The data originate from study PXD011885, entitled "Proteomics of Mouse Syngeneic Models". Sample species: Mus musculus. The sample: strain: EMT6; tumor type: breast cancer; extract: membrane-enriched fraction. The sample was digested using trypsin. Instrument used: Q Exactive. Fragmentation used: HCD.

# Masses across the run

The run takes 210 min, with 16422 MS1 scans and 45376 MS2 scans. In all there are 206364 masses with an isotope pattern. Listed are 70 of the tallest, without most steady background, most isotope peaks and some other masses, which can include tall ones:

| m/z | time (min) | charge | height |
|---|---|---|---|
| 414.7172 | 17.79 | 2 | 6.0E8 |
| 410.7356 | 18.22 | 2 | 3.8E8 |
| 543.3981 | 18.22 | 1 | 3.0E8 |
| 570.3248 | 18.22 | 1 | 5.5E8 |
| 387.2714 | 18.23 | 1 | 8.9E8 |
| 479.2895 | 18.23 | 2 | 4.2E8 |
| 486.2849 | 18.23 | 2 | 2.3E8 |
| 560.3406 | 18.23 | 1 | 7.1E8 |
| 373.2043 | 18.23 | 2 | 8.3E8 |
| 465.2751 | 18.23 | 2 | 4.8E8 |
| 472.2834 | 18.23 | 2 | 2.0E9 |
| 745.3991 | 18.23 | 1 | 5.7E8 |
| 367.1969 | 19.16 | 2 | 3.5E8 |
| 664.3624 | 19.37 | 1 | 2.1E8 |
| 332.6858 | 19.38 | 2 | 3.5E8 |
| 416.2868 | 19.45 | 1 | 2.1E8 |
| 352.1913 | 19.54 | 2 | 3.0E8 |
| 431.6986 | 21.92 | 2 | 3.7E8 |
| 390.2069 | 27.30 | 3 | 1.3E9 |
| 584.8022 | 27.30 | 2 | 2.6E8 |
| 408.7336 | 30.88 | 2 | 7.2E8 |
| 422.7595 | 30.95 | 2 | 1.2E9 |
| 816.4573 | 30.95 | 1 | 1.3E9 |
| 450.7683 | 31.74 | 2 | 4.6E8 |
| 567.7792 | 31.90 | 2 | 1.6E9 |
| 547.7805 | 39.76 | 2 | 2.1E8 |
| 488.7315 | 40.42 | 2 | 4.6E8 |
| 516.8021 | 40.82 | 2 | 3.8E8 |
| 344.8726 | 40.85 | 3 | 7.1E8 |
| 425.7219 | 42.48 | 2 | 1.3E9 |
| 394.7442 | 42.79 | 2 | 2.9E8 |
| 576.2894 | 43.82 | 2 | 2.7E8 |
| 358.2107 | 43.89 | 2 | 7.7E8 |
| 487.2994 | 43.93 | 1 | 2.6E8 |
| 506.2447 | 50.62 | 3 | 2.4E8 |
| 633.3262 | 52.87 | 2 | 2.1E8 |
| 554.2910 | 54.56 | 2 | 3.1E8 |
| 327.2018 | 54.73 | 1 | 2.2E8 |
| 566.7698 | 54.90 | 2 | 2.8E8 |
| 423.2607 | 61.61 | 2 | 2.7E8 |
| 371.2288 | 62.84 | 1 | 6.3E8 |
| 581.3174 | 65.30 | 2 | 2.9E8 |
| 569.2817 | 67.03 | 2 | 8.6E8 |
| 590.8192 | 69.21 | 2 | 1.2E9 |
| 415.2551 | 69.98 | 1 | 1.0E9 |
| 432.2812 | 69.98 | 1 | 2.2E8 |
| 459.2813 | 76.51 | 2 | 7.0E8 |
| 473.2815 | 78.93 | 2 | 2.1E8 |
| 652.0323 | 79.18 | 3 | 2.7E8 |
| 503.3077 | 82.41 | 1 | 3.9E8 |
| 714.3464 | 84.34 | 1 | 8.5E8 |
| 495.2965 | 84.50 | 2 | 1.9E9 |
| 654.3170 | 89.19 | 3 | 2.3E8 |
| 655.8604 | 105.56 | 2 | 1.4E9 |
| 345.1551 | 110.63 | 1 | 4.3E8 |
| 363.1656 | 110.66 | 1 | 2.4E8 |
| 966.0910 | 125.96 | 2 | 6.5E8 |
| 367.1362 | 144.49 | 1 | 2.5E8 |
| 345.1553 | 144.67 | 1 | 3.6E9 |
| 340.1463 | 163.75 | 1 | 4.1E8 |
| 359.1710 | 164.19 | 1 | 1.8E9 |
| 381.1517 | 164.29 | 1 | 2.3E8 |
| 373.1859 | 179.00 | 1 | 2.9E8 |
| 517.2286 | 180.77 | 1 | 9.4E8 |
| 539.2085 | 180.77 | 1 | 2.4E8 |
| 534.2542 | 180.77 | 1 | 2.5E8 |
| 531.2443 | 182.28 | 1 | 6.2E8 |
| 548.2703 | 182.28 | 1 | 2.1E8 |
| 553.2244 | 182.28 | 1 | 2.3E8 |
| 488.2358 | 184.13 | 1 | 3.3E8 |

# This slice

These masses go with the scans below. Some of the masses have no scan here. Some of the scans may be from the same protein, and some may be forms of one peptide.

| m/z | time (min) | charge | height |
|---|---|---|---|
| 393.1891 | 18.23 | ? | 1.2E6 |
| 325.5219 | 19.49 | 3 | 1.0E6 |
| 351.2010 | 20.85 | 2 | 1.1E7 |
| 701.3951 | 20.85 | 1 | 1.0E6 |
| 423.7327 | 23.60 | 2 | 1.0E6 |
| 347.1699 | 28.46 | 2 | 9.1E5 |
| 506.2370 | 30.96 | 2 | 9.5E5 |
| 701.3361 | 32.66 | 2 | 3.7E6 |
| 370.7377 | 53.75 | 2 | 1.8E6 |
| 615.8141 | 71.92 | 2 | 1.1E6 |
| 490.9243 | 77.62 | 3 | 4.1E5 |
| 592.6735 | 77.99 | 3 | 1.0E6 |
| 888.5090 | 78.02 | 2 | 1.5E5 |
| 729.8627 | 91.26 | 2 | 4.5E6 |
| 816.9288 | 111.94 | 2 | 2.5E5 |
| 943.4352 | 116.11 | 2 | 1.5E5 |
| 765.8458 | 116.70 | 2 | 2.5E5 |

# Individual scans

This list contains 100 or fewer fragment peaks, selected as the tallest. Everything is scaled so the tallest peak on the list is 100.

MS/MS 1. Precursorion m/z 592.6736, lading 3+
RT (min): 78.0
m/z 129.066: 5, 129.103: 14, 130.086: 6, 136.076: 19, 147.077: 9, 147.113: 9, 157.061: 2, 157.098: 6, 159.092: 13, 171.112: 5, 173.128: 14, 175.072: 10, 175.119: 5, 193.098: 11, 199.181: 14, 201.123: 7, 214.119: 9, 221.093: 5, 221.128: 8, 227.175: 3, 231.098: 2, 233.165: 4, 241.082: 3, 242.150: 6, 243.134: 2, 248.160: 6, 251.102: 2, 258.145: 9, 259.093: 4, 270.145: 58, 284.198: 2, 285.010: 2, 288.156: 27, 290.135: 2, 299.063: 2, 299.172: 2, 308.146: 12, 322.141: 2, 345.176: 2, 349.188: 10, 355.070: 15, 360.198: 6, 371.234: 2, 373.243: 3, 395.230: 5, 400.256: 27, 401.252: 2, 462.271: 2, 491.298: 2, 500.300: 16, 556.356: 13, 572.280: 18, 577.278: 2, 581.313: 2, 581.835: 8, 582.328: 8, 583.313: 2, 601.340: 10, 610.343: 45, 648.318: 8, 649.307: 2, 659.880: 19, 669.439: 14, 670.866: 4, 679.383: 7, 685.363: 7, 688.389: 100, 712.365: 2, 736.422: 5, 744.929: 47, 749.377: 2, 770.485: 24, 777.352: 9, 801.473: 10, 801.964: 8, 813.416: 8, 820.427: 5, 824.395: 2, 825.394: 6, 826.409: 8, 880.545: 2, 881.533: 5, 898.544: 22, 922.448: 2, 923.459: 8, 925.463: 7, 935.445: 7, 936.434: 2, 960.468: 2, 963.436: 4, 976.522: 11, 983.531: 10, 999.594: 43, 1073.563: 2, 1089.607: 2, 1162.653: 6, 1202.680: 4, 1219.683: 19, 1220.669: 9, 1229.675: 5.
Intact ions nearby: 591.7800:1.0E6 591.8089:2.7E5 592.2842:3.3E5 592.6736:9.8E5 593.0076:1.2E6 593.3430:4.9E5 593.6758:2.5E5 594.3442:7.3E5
Matched peaks: y1-18 at 129.103, y1-17 at 130.086, immonium Y at 136.076, a2 at 147.077, y1 at 147.113, b2-18 at 157.061, int(GV) at 157.098, int(IG) at 171.112, int(SL-28) at 173.128, b2 at 175.072, int(GY-28) at 193.098, int(LI-28) at 199.181, int(SL) at 201.123, int(GVG) at 214.119, int(GY) at 221.093, int(LI) at 227.175, b3-18 at 270.145, int(LIG) at 284.198, b3 at 288.156, int(GYT) at 322.141, y4 at 400.256, y9-18(2+) at 491.298, y9(2+) at 500.300, y5 at 556.356, y10(2+) at 581.835, y11-18(2+) at 601.340, y11(2+) at 610.343, y12(2+) at 659.880, y6 at 669.439, y13-18(2+) at 679.383, y13(2+) at 688.389, y14-17(2+) at 736.422, y14(2+) at 744.929, y7 at 770.485, y15(2+) at 801.473, y8-18 at 880.545, y8 at 898.544, y9 at 999.594, y10 at 1162.653, y11 at 1219.683
Peptide matches:
- SSLIGVGYTQTLRPGVK - almost certain
From: Non-selective voltage-gated ion channel VDAC2 (Vdac2, Q60930)

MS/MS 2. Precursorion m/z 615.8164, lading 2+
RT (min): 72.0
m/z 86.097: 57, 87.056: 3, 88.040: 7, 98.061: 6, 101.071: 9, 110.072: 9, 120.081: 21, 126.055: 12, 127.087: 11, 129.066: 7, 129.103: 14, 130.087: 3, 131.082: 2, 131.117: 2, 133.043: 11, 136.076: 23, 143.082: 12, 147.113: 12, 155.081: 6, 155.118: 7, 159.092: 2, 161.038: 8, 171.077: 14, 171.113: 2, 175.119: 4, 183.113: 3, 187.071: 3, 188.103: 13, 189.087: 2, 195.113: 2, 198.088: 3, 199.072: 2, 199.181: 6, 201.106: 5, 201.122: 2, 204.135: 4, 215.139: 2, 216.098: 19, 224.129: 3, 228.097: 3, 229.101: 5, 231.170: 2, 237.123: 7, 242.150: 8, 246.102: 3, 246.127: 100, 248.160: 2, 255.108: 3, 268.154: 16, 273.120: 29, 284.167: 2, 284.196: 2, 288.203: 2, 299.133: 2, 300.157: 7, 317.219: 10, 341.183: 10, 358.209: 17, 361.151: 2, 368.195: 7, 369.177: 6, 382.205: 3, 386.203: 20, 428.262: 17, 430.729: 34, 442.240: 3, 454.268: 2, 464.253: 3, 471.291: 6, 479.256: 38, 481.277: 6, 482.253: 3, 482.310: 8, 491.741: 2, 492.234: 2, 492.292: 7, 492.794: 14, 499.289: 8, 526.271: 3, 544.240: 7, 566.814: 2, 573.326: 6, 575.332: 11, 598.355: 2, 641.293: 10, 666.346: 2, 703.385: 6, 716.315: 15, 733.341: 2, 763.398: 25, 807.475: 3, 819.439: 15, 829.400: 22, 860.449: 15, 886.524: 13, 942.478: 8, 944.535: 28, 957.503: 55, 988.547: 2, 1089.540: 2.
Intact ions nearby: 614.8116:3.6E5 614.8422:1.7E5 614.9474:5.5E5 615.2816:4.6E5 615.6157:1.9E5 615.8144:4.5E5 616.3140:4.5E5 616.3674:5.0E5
Matched peaks: immonium L/I at 86.097, immonium D at 88.040, y1-18 at 129.103, y1-17 at 130.087, a1 at 133.043, immonium Y at 136.076, y1 at 147.113, y2 at 204.135, a2 at 246.127, int(ADL) at 300.157, y3 at 317.219, y7(2+) at 382.205, y8(2+) at 430.729, y9(2+) at 479.256, int(PPYAD) at 544.240, int(PPPYAD) at 641.293, y6 at 666.346, y7 at 763.398, y8 at 860.449, y9 at 957.503
Peptide matches:
- C[+57.0215]IPPPYADLGK - almost certain
From: Non-selective voltage-gated ion channel VDAC2 (Vdac2, Q60930)

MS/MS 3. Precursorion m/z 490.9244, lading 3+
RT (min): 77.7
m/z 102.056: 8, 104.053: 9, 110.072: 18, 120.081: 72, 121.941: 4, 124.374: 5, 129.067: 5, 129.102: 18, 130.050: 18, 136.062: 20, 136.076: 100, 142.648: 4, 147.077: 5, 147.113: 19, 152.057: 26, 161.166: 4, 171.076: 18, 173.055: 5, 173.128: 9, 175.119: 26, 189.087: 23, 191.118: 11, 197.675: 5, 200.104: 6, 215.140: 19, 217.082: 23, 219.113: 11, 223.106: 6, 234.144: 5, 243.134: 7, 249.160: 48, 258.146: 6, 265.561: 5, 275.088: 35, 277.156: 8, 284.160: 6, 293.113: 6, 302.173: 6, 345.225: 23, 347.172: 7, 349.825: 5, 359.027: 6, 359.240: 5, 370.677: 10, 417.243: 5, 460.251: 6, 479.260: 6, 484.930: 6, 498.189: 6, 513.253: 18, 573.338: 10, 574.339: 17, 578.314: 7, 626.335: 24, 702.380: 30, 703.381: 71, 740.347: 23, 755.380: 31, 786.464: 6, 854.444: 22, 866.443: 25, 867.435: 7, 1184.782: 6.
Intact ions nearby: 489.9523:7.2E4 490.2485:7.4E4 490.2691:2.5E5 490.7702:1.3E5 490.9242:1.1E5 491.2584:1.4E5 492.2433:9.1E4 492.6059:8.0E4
Matched peaks: immonium E at 102.056, immonium H at 110.072, y1 at 175.119, a2 at 189.087, b2 at 217.082, y4 at 513.253, y10(2+) at 578.314, y5 at 626.335, y6 at 755.380, y7 at 854.444
Peptide matches:
- TDVSTLVELSNHR - almost certain
From: Rho-related GTP-binding protein RhoE (Rnd3, P61588)

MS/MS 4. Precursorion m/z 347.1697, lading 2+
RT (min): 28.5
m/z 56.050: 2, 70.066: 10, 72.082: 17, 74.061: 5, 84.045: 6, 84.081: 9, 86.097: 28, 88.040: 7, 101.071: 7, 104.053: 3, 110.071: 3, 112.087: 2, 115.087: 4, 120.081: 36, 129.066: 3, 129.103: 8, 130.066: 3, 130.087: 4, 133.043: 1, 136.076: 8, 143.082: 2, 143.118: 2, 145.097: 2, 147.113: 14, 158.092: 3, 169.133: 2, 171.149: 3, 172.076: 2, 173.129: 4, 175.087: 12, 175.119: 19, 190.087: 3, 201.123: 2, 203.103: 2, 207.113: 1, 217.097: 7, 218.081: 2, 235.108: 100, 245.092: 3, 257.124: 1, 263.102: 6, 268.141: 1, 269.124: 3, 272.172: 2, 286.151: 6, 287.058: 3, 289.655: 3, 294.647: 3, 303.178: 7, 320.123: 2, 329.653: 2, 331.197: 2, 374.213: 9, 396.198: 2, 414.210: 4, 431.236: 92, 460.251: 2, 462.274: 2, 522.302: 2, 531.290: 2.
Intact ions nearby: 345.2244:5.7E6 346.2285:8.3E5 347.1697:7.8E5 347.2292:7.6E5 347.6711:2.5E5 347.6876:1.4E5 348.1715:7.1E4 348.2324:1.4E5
Matched peaks: a1 at 88.040, int(GA-28) at 101.071, immonium R-17 at 112.087, int(AA-28) at 115.087, immonium F at 120.081, int(GA) at 129.066, int(AA) at 143.082, y1-17 at 158.092, y1 at 175.119, a2 at 235.108, b2-18 at 245.092, int(GAAG) at 257.124, b2 at 263.102, y3-17 at 286.151, y6(2+) at 289.655, y3 at 303.178, b3 at 320.123, y4 at 374.213, y5-17 at 414.210, y5 at 431.236
Peptide matches:
- DFGAAGR - more likely than not

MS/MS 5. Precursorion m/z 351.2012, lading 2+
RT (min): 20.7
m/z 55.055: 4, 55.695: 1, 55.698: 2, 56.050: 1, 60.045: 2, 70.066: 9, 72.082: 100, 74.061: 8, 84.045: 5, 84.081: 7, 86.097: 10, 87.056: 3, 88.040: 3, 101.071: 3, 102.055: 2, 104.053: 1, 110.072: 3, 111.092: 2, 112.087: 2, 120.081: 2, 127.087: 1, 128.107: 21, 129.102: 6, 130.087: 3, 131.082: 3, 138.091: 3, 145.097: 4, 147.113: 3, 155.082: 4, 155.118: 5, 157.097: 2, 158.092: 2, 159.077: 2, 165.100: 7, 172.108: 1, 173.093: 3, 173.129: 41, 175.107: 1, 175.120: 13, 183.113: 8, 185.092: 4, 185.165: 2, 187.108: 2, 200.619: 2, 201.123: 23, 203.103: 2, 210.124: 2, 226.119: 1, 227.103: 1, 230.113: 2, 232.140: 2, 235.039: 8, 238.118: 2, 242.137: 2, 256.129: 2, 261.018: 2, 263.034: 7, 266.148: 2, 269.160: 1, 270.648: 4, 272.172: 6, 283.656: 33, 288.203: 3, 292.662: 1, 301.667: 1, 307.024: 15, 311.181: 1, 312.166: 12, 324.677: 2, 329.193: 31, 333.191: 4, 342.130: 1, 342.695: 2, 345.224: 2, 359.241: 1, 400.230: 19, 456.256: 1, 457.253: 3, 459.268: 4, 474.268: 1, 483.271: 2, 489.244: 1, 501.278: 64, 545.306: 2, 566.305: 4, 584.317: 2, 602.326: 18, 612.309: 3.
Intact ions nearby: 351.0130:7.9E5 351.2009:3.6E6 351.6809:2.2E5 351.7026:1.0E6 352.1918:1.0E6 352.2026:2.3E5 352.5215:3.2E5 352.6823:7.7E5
Matched peaks: immonium P at 70.066, immonium V at 72.082, immonium T at 74.061, immonium R-17 at 112.087, int(PG-28) at 127.087, int(TA-28) at 145.097, int(PG) at 155.082, y1-17 at 158.092, int(TA) at 173.093, a2 at 173.129, int(TT-28) at 175.107, y1 at 175.120, b2-18 at 183.113, int(TT-18) at 185.092, y4(2+) at 200.619, b2 at 201.123, int(TT) at 203.103, int(APG) at 226.119, y2 at 232.140, y5-18(2+) at 242.137, y6-18(2+) at 292.662, y6(2+) at 301.667, y3-18 at 311.181, y3-17 at 312.166, y3 at 329.193, y4 at 400.230, y5-18 at 483.271, y5 at 501.278, y6-18 at 584.317, y6 at 602.326
Peptide matches:
- VTTAPGR - almost certain
From: High mobility group protein HMG-I/HMG-Y (Hmga1, P17095)

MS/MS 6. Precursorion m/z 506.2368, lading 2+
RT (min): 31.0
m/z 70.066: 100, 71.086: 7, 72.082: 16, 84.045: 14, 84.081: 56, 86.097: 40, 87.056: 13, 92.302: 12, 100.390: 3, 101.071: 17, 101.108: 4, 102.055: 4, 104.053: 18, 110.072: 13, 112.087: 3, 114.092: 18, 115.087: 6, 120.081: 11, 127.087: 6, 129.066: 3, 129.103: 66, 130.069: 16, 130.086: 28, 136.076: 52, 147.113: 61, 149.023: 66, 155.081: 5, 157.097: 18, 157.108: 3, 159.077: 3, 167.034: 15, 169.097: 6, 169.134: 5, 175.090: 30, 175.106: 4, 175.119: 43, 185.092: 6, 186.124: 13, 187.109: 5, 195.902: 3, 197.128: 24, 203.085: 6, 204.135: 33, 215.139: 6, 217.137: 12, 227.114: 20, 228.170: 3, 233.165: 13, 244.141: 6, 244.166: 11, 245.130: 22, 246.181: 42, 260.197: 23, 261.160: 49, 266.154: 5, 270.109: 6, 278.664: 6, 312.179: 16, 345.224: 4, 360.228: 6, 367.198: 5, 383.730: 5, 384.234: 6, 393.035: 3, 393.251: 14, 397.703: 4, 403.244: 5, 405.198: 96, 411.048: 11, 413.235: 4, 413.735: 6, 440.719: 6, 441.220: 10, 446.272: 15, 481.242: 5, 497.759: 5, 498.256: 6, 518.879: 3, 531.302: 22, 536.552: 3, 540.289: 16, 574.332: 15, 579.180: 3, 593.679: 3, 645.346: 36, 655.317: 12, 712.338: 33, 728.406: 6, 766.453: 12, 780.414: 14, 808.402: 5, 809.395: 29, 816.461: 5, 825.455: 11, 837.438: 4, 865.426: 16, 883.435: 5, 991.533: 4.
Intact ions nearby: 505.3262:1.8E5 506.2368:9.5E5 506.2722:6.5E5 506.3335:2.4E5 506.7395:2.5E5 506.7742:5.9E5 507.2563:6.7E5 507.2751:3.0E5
Matched peaks: immonium P at 70.066, immonium V at 72.082, immonium E-18 at 84.045, immonium E at 102.055, immonium M at 104.053, immonium H at 110.072, immonium R-17 at 112.087, y1-18 at 157.108, a2 at 175.090, y1 at 175.119, b2 at 203.085, int(PGD) at 270.109, y2 at 312.179, y7(2+) at 405.198, y8(2+) at 440.719, y3 at 441.220, y4 at 540.289, y5 at 655.317, y6 at 712.338, y7 at 809.395
Peptide matches:
- MAPGDVEHR - almost certain
From: Sodium-dependent phosphate transporter 1 (Slc20a1, Q61609)

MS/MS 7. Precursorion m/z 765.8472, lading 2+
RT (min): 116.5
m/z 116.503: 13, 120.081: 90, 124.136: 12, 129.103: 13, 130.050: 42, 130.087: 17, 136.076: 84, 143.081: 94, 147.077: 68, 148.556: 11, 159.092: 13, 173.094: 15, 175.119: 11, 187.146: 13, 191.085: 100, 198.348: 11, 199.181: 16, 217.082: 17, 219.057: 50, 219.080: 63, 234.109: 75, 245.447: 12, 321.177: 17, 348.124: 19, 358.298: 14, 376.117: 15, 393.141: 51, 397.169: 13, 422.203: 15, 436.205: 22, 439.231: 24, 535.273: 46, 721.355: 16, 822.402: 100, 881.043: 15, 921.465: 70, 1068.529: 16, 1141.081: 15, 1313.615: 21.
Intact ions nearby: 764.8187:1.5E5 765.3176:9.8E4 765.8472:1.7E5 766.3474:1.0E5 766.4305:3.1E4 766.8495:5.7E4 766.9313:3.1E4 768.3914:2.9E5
Matched peaks: immonium F at 120.081, y1-18 at 129.103, y1-17 at 130.087, immonium W at 159.092, a2 at 191.085, b2 at 219.080, y3 at 321.177, b3 at 348.124, int(MED) at 376.117, y4 at 436.205, y5 at 535.273, y6 at 721.355, y7 at 822.402, y8 at 921.465, y9 at 1068.529
Peptide matches:
- SMEDFVTWVDSSK - almost certain
From: U3 small nucleolar ribonucleoprotein protein IMP3 (Imp3, Q921Y2)

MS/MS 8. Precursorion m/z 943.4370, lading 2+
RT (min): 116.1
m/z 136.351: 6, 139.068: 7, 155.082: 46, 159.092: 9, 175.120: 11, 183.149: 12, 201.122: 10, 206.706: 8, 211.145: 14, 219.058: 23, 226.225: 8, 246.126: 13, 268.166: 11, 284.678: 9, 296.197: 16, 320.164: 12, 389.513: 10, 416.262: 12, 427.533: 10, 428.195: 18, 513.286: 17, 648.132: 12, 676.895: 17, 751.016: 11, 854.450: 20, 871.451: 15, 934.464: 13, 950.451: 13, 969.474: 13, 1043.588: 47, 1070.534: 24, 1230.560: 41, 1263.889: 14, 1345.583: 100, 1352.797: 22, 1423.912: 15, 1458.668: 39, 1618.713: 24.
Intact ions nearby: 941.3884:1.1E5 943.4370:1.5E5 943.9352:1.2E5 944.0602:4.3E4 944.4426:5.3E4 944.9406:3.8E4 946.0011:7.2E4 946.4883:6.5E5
Matched peaks: b2 at 155.082, y1 at 175.120, int(PL-28) at 183.149, int(SL) at 201.122, int(PL) at 211.145, b3 at 268.166, y3 at 416.262, b4 at 428.195, y7 at 854.450, y8 at 969.474, y9 at 1070.534, y10 at 1230.560, y11 at 1345.583, y12 at 1458.668, y13 at 1618.713
Peptide matches:
- GPLC[+57.0215]IDC[+57.0215]TDGFFSLQR - almost certain
From: Protein disulfide isomerase Creld2 (Creld2, Q9CYA0)

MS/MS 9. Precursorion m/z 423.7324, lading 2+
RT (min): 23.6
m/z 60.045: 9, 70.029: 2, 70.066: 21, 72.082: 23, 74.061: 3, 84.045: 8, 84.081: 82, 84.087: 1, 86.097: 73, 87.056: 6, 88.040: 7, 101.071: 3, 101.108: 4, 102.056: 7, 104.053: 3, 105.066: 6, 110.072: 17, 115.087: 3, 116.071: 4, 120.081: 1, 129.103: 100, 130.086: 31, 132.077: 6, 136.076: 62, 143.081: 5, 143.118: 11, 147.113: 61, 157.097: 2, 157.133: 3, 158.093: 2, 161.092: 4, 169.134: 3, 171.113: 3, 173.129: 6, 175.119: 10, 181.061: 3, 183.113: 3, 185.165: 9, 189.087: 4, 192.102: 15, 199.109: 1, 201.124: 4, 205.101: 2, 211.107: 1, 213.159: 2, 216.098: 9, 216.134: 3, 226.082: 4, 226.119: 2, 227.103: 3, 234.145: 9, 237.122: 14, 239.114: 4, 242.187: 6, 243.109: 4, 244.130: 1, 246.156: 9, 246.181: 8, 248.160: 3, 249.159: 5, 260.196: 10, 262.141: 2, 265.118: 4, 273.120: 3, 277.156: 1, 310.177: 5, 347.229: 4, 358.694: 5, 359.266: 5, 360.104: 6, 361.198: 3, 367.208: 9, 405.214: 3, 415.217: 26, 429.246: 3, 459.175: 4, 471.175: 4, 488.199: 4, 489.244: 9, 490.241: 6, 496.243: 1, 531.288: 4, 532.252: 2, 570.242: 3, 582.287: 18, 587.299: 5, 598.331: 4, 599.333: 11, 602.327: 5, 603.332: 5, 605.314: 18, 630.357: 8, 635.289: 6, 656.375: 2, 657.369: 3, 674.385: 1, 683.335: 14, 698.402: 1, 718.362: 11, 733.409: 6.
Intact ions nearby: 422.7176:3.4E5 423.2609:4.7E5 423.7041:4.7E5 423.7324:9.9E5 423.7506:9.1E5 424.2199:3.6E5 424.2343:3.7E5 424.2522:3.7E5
Matched peaks: immonium V at 72.082, immonium E-18 at 84.045, immonium K-17 at 84.081, immonium L/I at 86.097, immonium D at 88.040, a1 at 101.108, immonium E at 102.056, y1-18 at 129.103, y1-17 at 130.086, y1 at 147.113, a2 at 216.134, b2-18 at 226.119, b2-17 at 227.103, y2-18 at 242.187, b2 at 244.130, y2 at 260.196, y3 at 359.266, int(DED) at 360.104, precursor-17(2+) at 415.217, int(DEDV) at 459.175, b4-17 at 471.175, b4 at 488.199, b5-17 at 570.242, y5 at 603.332, y6 at 718.362
Peptide matches:
- KDEDVLK - highly likely
From: ATP-dependent RNA helicase DDX39A (Ddx39a, Q8VDW0)

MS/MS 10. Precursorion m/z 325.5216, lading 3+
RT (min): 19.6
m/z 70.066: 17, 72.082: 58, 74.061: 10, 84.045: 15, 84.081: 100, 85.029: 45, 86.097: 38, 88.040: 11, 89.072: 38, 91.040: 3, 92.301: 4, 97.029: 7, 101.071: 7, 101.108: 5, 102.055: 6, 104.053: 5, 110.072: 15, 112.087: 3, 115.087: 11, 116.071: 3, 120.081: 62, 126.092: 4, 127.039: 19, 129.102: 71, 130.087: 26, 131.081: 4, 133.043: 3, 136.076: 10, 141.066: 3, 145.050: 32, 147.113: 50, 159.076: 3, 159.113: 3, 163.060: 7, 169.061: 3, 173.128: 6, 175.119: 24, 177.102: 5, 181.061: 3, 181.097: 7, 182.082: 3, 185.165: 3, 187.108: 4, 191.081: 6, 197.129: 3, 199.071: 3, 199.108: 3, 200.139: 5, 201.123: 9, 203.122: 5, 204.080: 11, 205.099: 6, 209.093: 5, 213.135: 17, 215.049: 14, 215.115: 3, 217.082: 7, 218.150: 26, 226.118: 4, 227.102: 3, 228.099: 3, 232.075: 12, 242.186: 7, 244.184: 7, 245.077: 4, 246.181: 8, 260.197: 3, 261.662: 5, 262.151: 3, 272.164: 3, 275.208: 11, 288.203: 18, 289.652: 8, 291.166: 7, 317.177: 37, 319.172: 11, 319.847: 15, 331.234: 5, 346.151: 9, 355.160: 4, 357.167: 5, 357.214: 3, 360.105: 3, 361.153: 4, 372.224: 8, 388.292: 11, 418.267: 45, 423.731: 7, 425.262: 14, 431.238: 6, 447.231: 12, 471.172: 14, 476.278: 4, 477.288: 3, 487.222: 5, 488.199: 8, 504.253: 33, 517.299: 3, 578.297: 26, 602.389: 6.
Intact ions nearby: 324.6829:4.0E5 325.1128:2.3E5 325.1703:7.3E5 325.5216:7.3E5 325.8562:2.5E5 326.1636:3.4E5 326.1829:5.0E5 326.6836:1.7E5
Against scan 9, this peptide measures about 128.09 Da heavier. The peaks in common include that scan's b4 and y1. Shifted by that mass: that scan's y2 to 388.292 (y3 here).
Matched peaks: immonium V at 72.082, y1(2+) at 74.061, immonium E-18 at 84.045, immonium K-17 at 84.081, immonium L/I at 86.097, immonium D at 88.040, a1 at 101.108, immonium E at 102.055, y1-18 at 129.102, y1-17 at 130.087, y1 at 147.113, b2-18 at 226.118, b2-17 at 227.102, y4(2+) at 244.184, y2 at 275.208, precursor-17(3+) at 319.847, b3-18 at 355.160, y6-18(2+) at 357.214, int(DED) at 360.105, y3 at 388.292, y7(2+) at 423.731, b4-17 at 471.172, b4 at 488.199, y5 at 602.389
Peptide matches:
- KDEDVLKK - almost certain
From: ATP-dependent RNA helicase DDX39A (Ddx39a, Q8VDW0)

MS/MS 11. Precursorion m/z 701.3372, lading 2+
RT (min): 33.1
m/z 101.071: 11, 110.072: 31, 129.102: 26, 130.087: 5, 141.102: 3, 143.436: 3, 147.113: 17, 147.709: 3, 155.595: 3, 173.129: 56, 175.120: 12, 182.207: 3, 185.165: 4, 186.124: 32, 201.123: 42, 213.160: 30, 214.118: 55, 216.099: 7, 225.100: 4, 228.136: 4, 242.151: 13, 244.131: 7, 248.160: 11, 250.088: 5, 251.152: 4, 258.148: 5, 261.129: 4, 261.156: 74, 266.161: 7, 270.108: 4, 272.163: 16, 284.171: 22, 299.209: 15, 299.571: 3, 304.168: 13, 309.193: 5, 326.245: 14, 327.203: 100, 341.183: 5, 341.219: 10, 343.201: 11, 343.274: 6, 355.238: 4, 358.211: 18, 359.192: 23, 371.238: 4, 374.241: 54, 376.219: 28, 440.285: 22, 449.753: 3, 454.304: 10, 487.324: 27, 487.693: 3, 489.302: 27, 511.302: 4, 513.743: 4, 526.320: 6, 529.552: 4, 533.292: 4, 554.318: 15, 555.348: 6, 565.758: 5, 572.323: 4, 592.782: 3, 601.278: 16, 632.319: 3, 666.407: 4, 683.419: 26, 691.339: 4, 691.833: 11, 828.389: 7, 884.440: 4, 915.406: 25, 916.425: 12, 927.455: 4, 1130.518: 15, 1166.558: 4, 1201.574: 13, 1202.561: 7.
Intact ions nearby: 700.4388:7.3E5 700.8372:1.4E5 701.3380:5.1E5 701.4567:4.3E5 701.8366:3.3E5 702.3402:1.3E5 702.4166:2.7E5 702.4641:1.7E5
Matched peaks: immonium Q at 101.071, immonium H at 110.072, y1-18 at 129.102, y1-17 at 130.087, y1 at 147.113, a2 at 173.129, b2 at 201.123, y2-17 at 244.131, y2 at 261.156, b3 at 272.163, b4-18 at 341.183, b4 at 359.192, y3 at 374.241, y4 at 511.302, y10(2+) at 565.758, y11(2+) at 601.278, y7 at 828.389, y8 at 915.406, y10 at 1130.518
Peptide matches:
- SLASQSSDDHLNK - almost certain
From: Nuclear envelope pore membrane protein POM 121 (Pom121, Q8K3Z9)

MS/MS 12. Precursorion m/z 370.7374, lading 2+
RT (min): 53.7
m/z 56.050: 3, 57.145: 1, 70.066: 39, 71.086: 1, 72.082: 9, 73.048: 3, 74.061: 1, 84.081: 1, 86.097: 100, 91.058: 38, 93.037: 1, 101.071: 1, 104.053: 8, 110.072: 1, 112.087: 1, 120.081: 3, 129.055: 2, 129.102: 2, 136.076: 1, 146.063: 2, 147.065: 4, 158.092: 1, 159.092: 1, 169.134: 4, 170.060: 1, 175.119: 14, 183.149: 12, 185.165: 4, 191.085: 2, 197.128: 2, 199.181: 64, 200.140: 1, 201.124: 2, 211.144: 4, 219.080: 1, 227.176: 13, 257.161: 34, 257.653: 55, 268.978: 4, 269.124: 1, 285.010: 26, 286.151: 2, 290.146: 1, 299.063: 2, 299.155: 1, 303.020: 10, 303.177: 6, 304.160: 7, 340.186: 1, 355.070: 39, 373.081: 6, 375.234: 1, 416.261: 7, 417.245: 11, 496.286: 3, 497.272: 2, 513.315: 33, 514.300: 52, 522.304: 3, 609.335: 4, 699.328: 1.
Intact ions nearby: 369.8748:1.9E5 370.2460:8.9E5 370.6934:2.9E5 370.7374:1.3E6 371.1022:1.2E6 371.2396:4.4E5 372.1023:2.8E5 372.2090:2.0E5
Matched peaks: -
Peptide matches: unidentified

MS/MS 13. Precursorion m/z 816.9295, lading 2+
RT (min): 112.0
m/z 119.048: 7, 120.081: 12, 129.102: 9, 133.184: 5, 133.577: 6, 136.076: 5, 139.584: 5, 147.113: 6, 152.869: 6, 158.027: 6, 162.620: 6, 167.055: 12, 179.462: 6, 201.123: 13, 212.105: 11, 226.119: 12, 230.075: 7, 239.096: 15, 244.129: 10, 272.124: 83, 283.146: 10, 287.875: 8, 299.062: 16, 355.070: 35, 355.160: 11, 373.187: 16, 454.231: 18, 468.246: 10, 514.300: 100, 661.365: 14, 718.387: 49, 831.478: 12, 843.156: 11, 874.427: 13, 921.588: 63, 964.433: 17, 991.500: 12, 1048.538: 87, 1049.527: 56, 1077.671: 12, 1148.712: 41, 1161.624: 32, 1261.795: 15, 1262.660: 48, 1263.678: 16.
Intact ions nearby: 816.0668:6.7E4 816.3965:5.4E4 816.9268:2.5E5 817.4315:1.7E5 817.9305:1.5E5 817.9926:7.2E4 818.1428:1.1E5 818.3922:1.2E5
Matched peaks: immonium F at 120.081, y1-18 at 129.102, y1 at 147.113, int(VT) at 201.123, int(PN) at 212.105, a3 at 244.129, b3 at 272.124, b5-18 at 454.231, y5 at 514.300, y6 at 661.365, y7 at 718.387, y8 at 831.478, y9 at 991.500, y10 at 1048.538, y11 at 1161.624, y12 at 1262.660
Peptide matches:
- DGVVTIGC[+57.0215]IGFPNVGK - almost certain
From: Guanine nucleotide-binding protein-like 1 (Gnl1, P36916)

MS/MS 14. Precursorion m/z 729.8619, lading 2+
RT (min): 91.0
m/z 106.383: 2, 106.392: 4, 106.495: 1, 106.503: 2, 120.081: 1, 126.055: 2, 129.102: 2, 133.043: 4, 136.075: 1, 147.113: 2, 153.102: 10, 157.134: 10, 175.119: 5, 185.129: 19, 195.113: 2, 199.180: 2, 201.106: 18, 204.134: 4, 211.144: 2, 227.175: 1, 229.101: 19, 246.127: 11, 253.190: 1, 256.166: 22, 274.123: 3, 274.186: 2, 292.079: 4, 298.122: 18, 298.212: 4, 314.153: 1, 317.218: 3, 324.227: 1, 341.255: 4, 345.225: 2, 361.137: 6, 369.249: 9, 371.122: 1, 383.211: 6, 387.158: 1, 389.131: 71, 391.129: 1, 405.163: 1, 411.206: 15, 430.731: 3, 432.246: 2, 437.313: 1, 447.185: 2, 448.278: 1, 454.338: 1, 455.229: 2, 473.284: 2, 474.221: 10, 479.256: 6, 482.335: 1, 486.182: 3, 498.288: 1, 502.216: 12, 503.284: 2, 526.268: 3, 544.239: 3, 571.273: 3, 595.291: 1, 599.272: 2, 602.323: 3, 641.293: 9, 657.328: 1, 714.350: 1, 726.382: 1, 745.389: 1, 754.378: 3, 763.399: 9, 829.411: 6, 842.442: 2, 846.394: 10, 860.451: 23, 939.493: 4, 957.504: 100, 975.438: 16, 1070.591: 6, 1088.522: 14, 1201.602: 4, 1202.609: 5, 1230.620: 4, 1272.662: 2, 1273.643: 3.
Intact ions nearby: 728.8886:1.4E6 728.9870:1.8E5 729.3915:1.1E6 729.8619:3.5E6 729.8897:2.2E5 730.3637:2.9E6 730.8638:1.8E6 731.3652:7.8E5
Compared with scan 2, the neutral mass is about 228.09 Da heavier. Recurring here: that scan's y1, y2, y3, y7, y8, y8(2+), y9 and y9(2+).
Matched peaks: y1-18 at 129.102, immonium C(cam) at 133.043, immonium Y at 136.075, y1 at 147.113, int(PP) at 195.113, a2 at 201.106, y2 at 204.134, int(IP) at 211.144, b2 at 229.101, int(C[+57.0215]I-28) at 246.127, int(C[+57.0215]I) at 274.123, int(MC[+57.0215]) at 292.079, y3 at 317.218, a3 at 361.137, b3-18 at 371.122, b3 at 389.131, int(MC[+57.0215]I) at 405.163, y8(2+) at 430.731, y4 at 432.246, int(PYAD) at 447.185, int(PPPY) at 455.229, a4 at 474.221, y9(2+) at 479.256, b4 at 502.216, y5 at 503.284, int(PPPYA) at 526.268, int(PPYAD) at 544.239, a5 at 571.273, b5 at 599.272, int(PPPYAD) at 641.293, int(PPYADL) at 657.328, y7-18 at 745.389, y7 at 763.399, y8-18 at 842.442, y8 at 860.451, y9-18 at 939.493, y9 at 957.504, y10 at 1070.591, y11 at 1230.620
Peptide matches:
- PMC[+57.0215]IPPPYADLGK - almost certain
From: Non-selective voltage-gated ion channel VDAC2 (Vdac2, Q60930)

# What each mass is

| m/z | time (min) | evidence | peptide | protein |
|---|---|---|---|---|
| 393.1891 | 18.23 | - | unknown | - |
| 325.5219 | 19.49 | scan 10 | KDEDVLKK | Ddx39a |
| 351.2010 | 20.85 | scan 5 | VTTAPGR | Hmga1 |
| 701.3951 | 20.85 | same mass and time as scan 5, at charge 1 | VTTAPGR | Hmga1 |
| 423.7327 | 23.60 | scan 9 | KDEDVLK | Ddx39a |
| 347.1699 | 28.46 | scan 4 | DFGAAGR (uncertain) | - |
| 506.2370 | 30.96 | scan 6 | MAPGDVEHR | Slc20a1 |
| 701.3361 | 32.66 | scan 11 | SLASQSSDDHLNK | Pom121 |
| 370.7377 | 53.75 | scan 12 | unknown | - |
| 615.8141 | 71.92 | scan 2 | C[+57.0215]IPPPYADLGK | Vdac2 |
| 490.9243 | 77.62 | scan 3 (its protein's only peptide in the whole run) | TDVSTLVELSNHR | Rnd3 (rests on one peptide) |
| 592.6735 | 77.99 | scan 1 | SSLIGVGYTQTLRPGVK | Vdac2 |
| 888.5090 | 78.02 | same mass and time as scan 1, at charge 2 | SSLIGVGYTQTLRPGVK | Vdac2 |
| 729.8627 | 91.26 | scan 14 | PMC[+57.0215]IPPPYADLGK | Vdac2 |
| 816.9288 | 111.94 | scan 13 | DGVVTIGC[+57.0215]IGFPNVGK | Gnl1 |
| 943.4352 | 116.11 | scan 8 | GPLC[+57.0215]IDC[+57.0215]TDGFFSLQR | Creld2 |
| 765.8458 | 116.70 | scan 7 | SMEDFVTWVDSSK | Imp3 |

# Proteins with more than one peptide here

- Scans 1, 2 and 14: 3 peptides of Non-selective voltage-gated ion channel VDAC2 (Vdac2, Q60930). These scans cover residues 12-24 and 252-268 of its 295 residues.
- Scans 9 and 10: 2 peptides of ATP-dependent RNA helicase DDX39A (Ddx39a, Q8VDW0). These scans cover residues 155-162 of its 427 residues.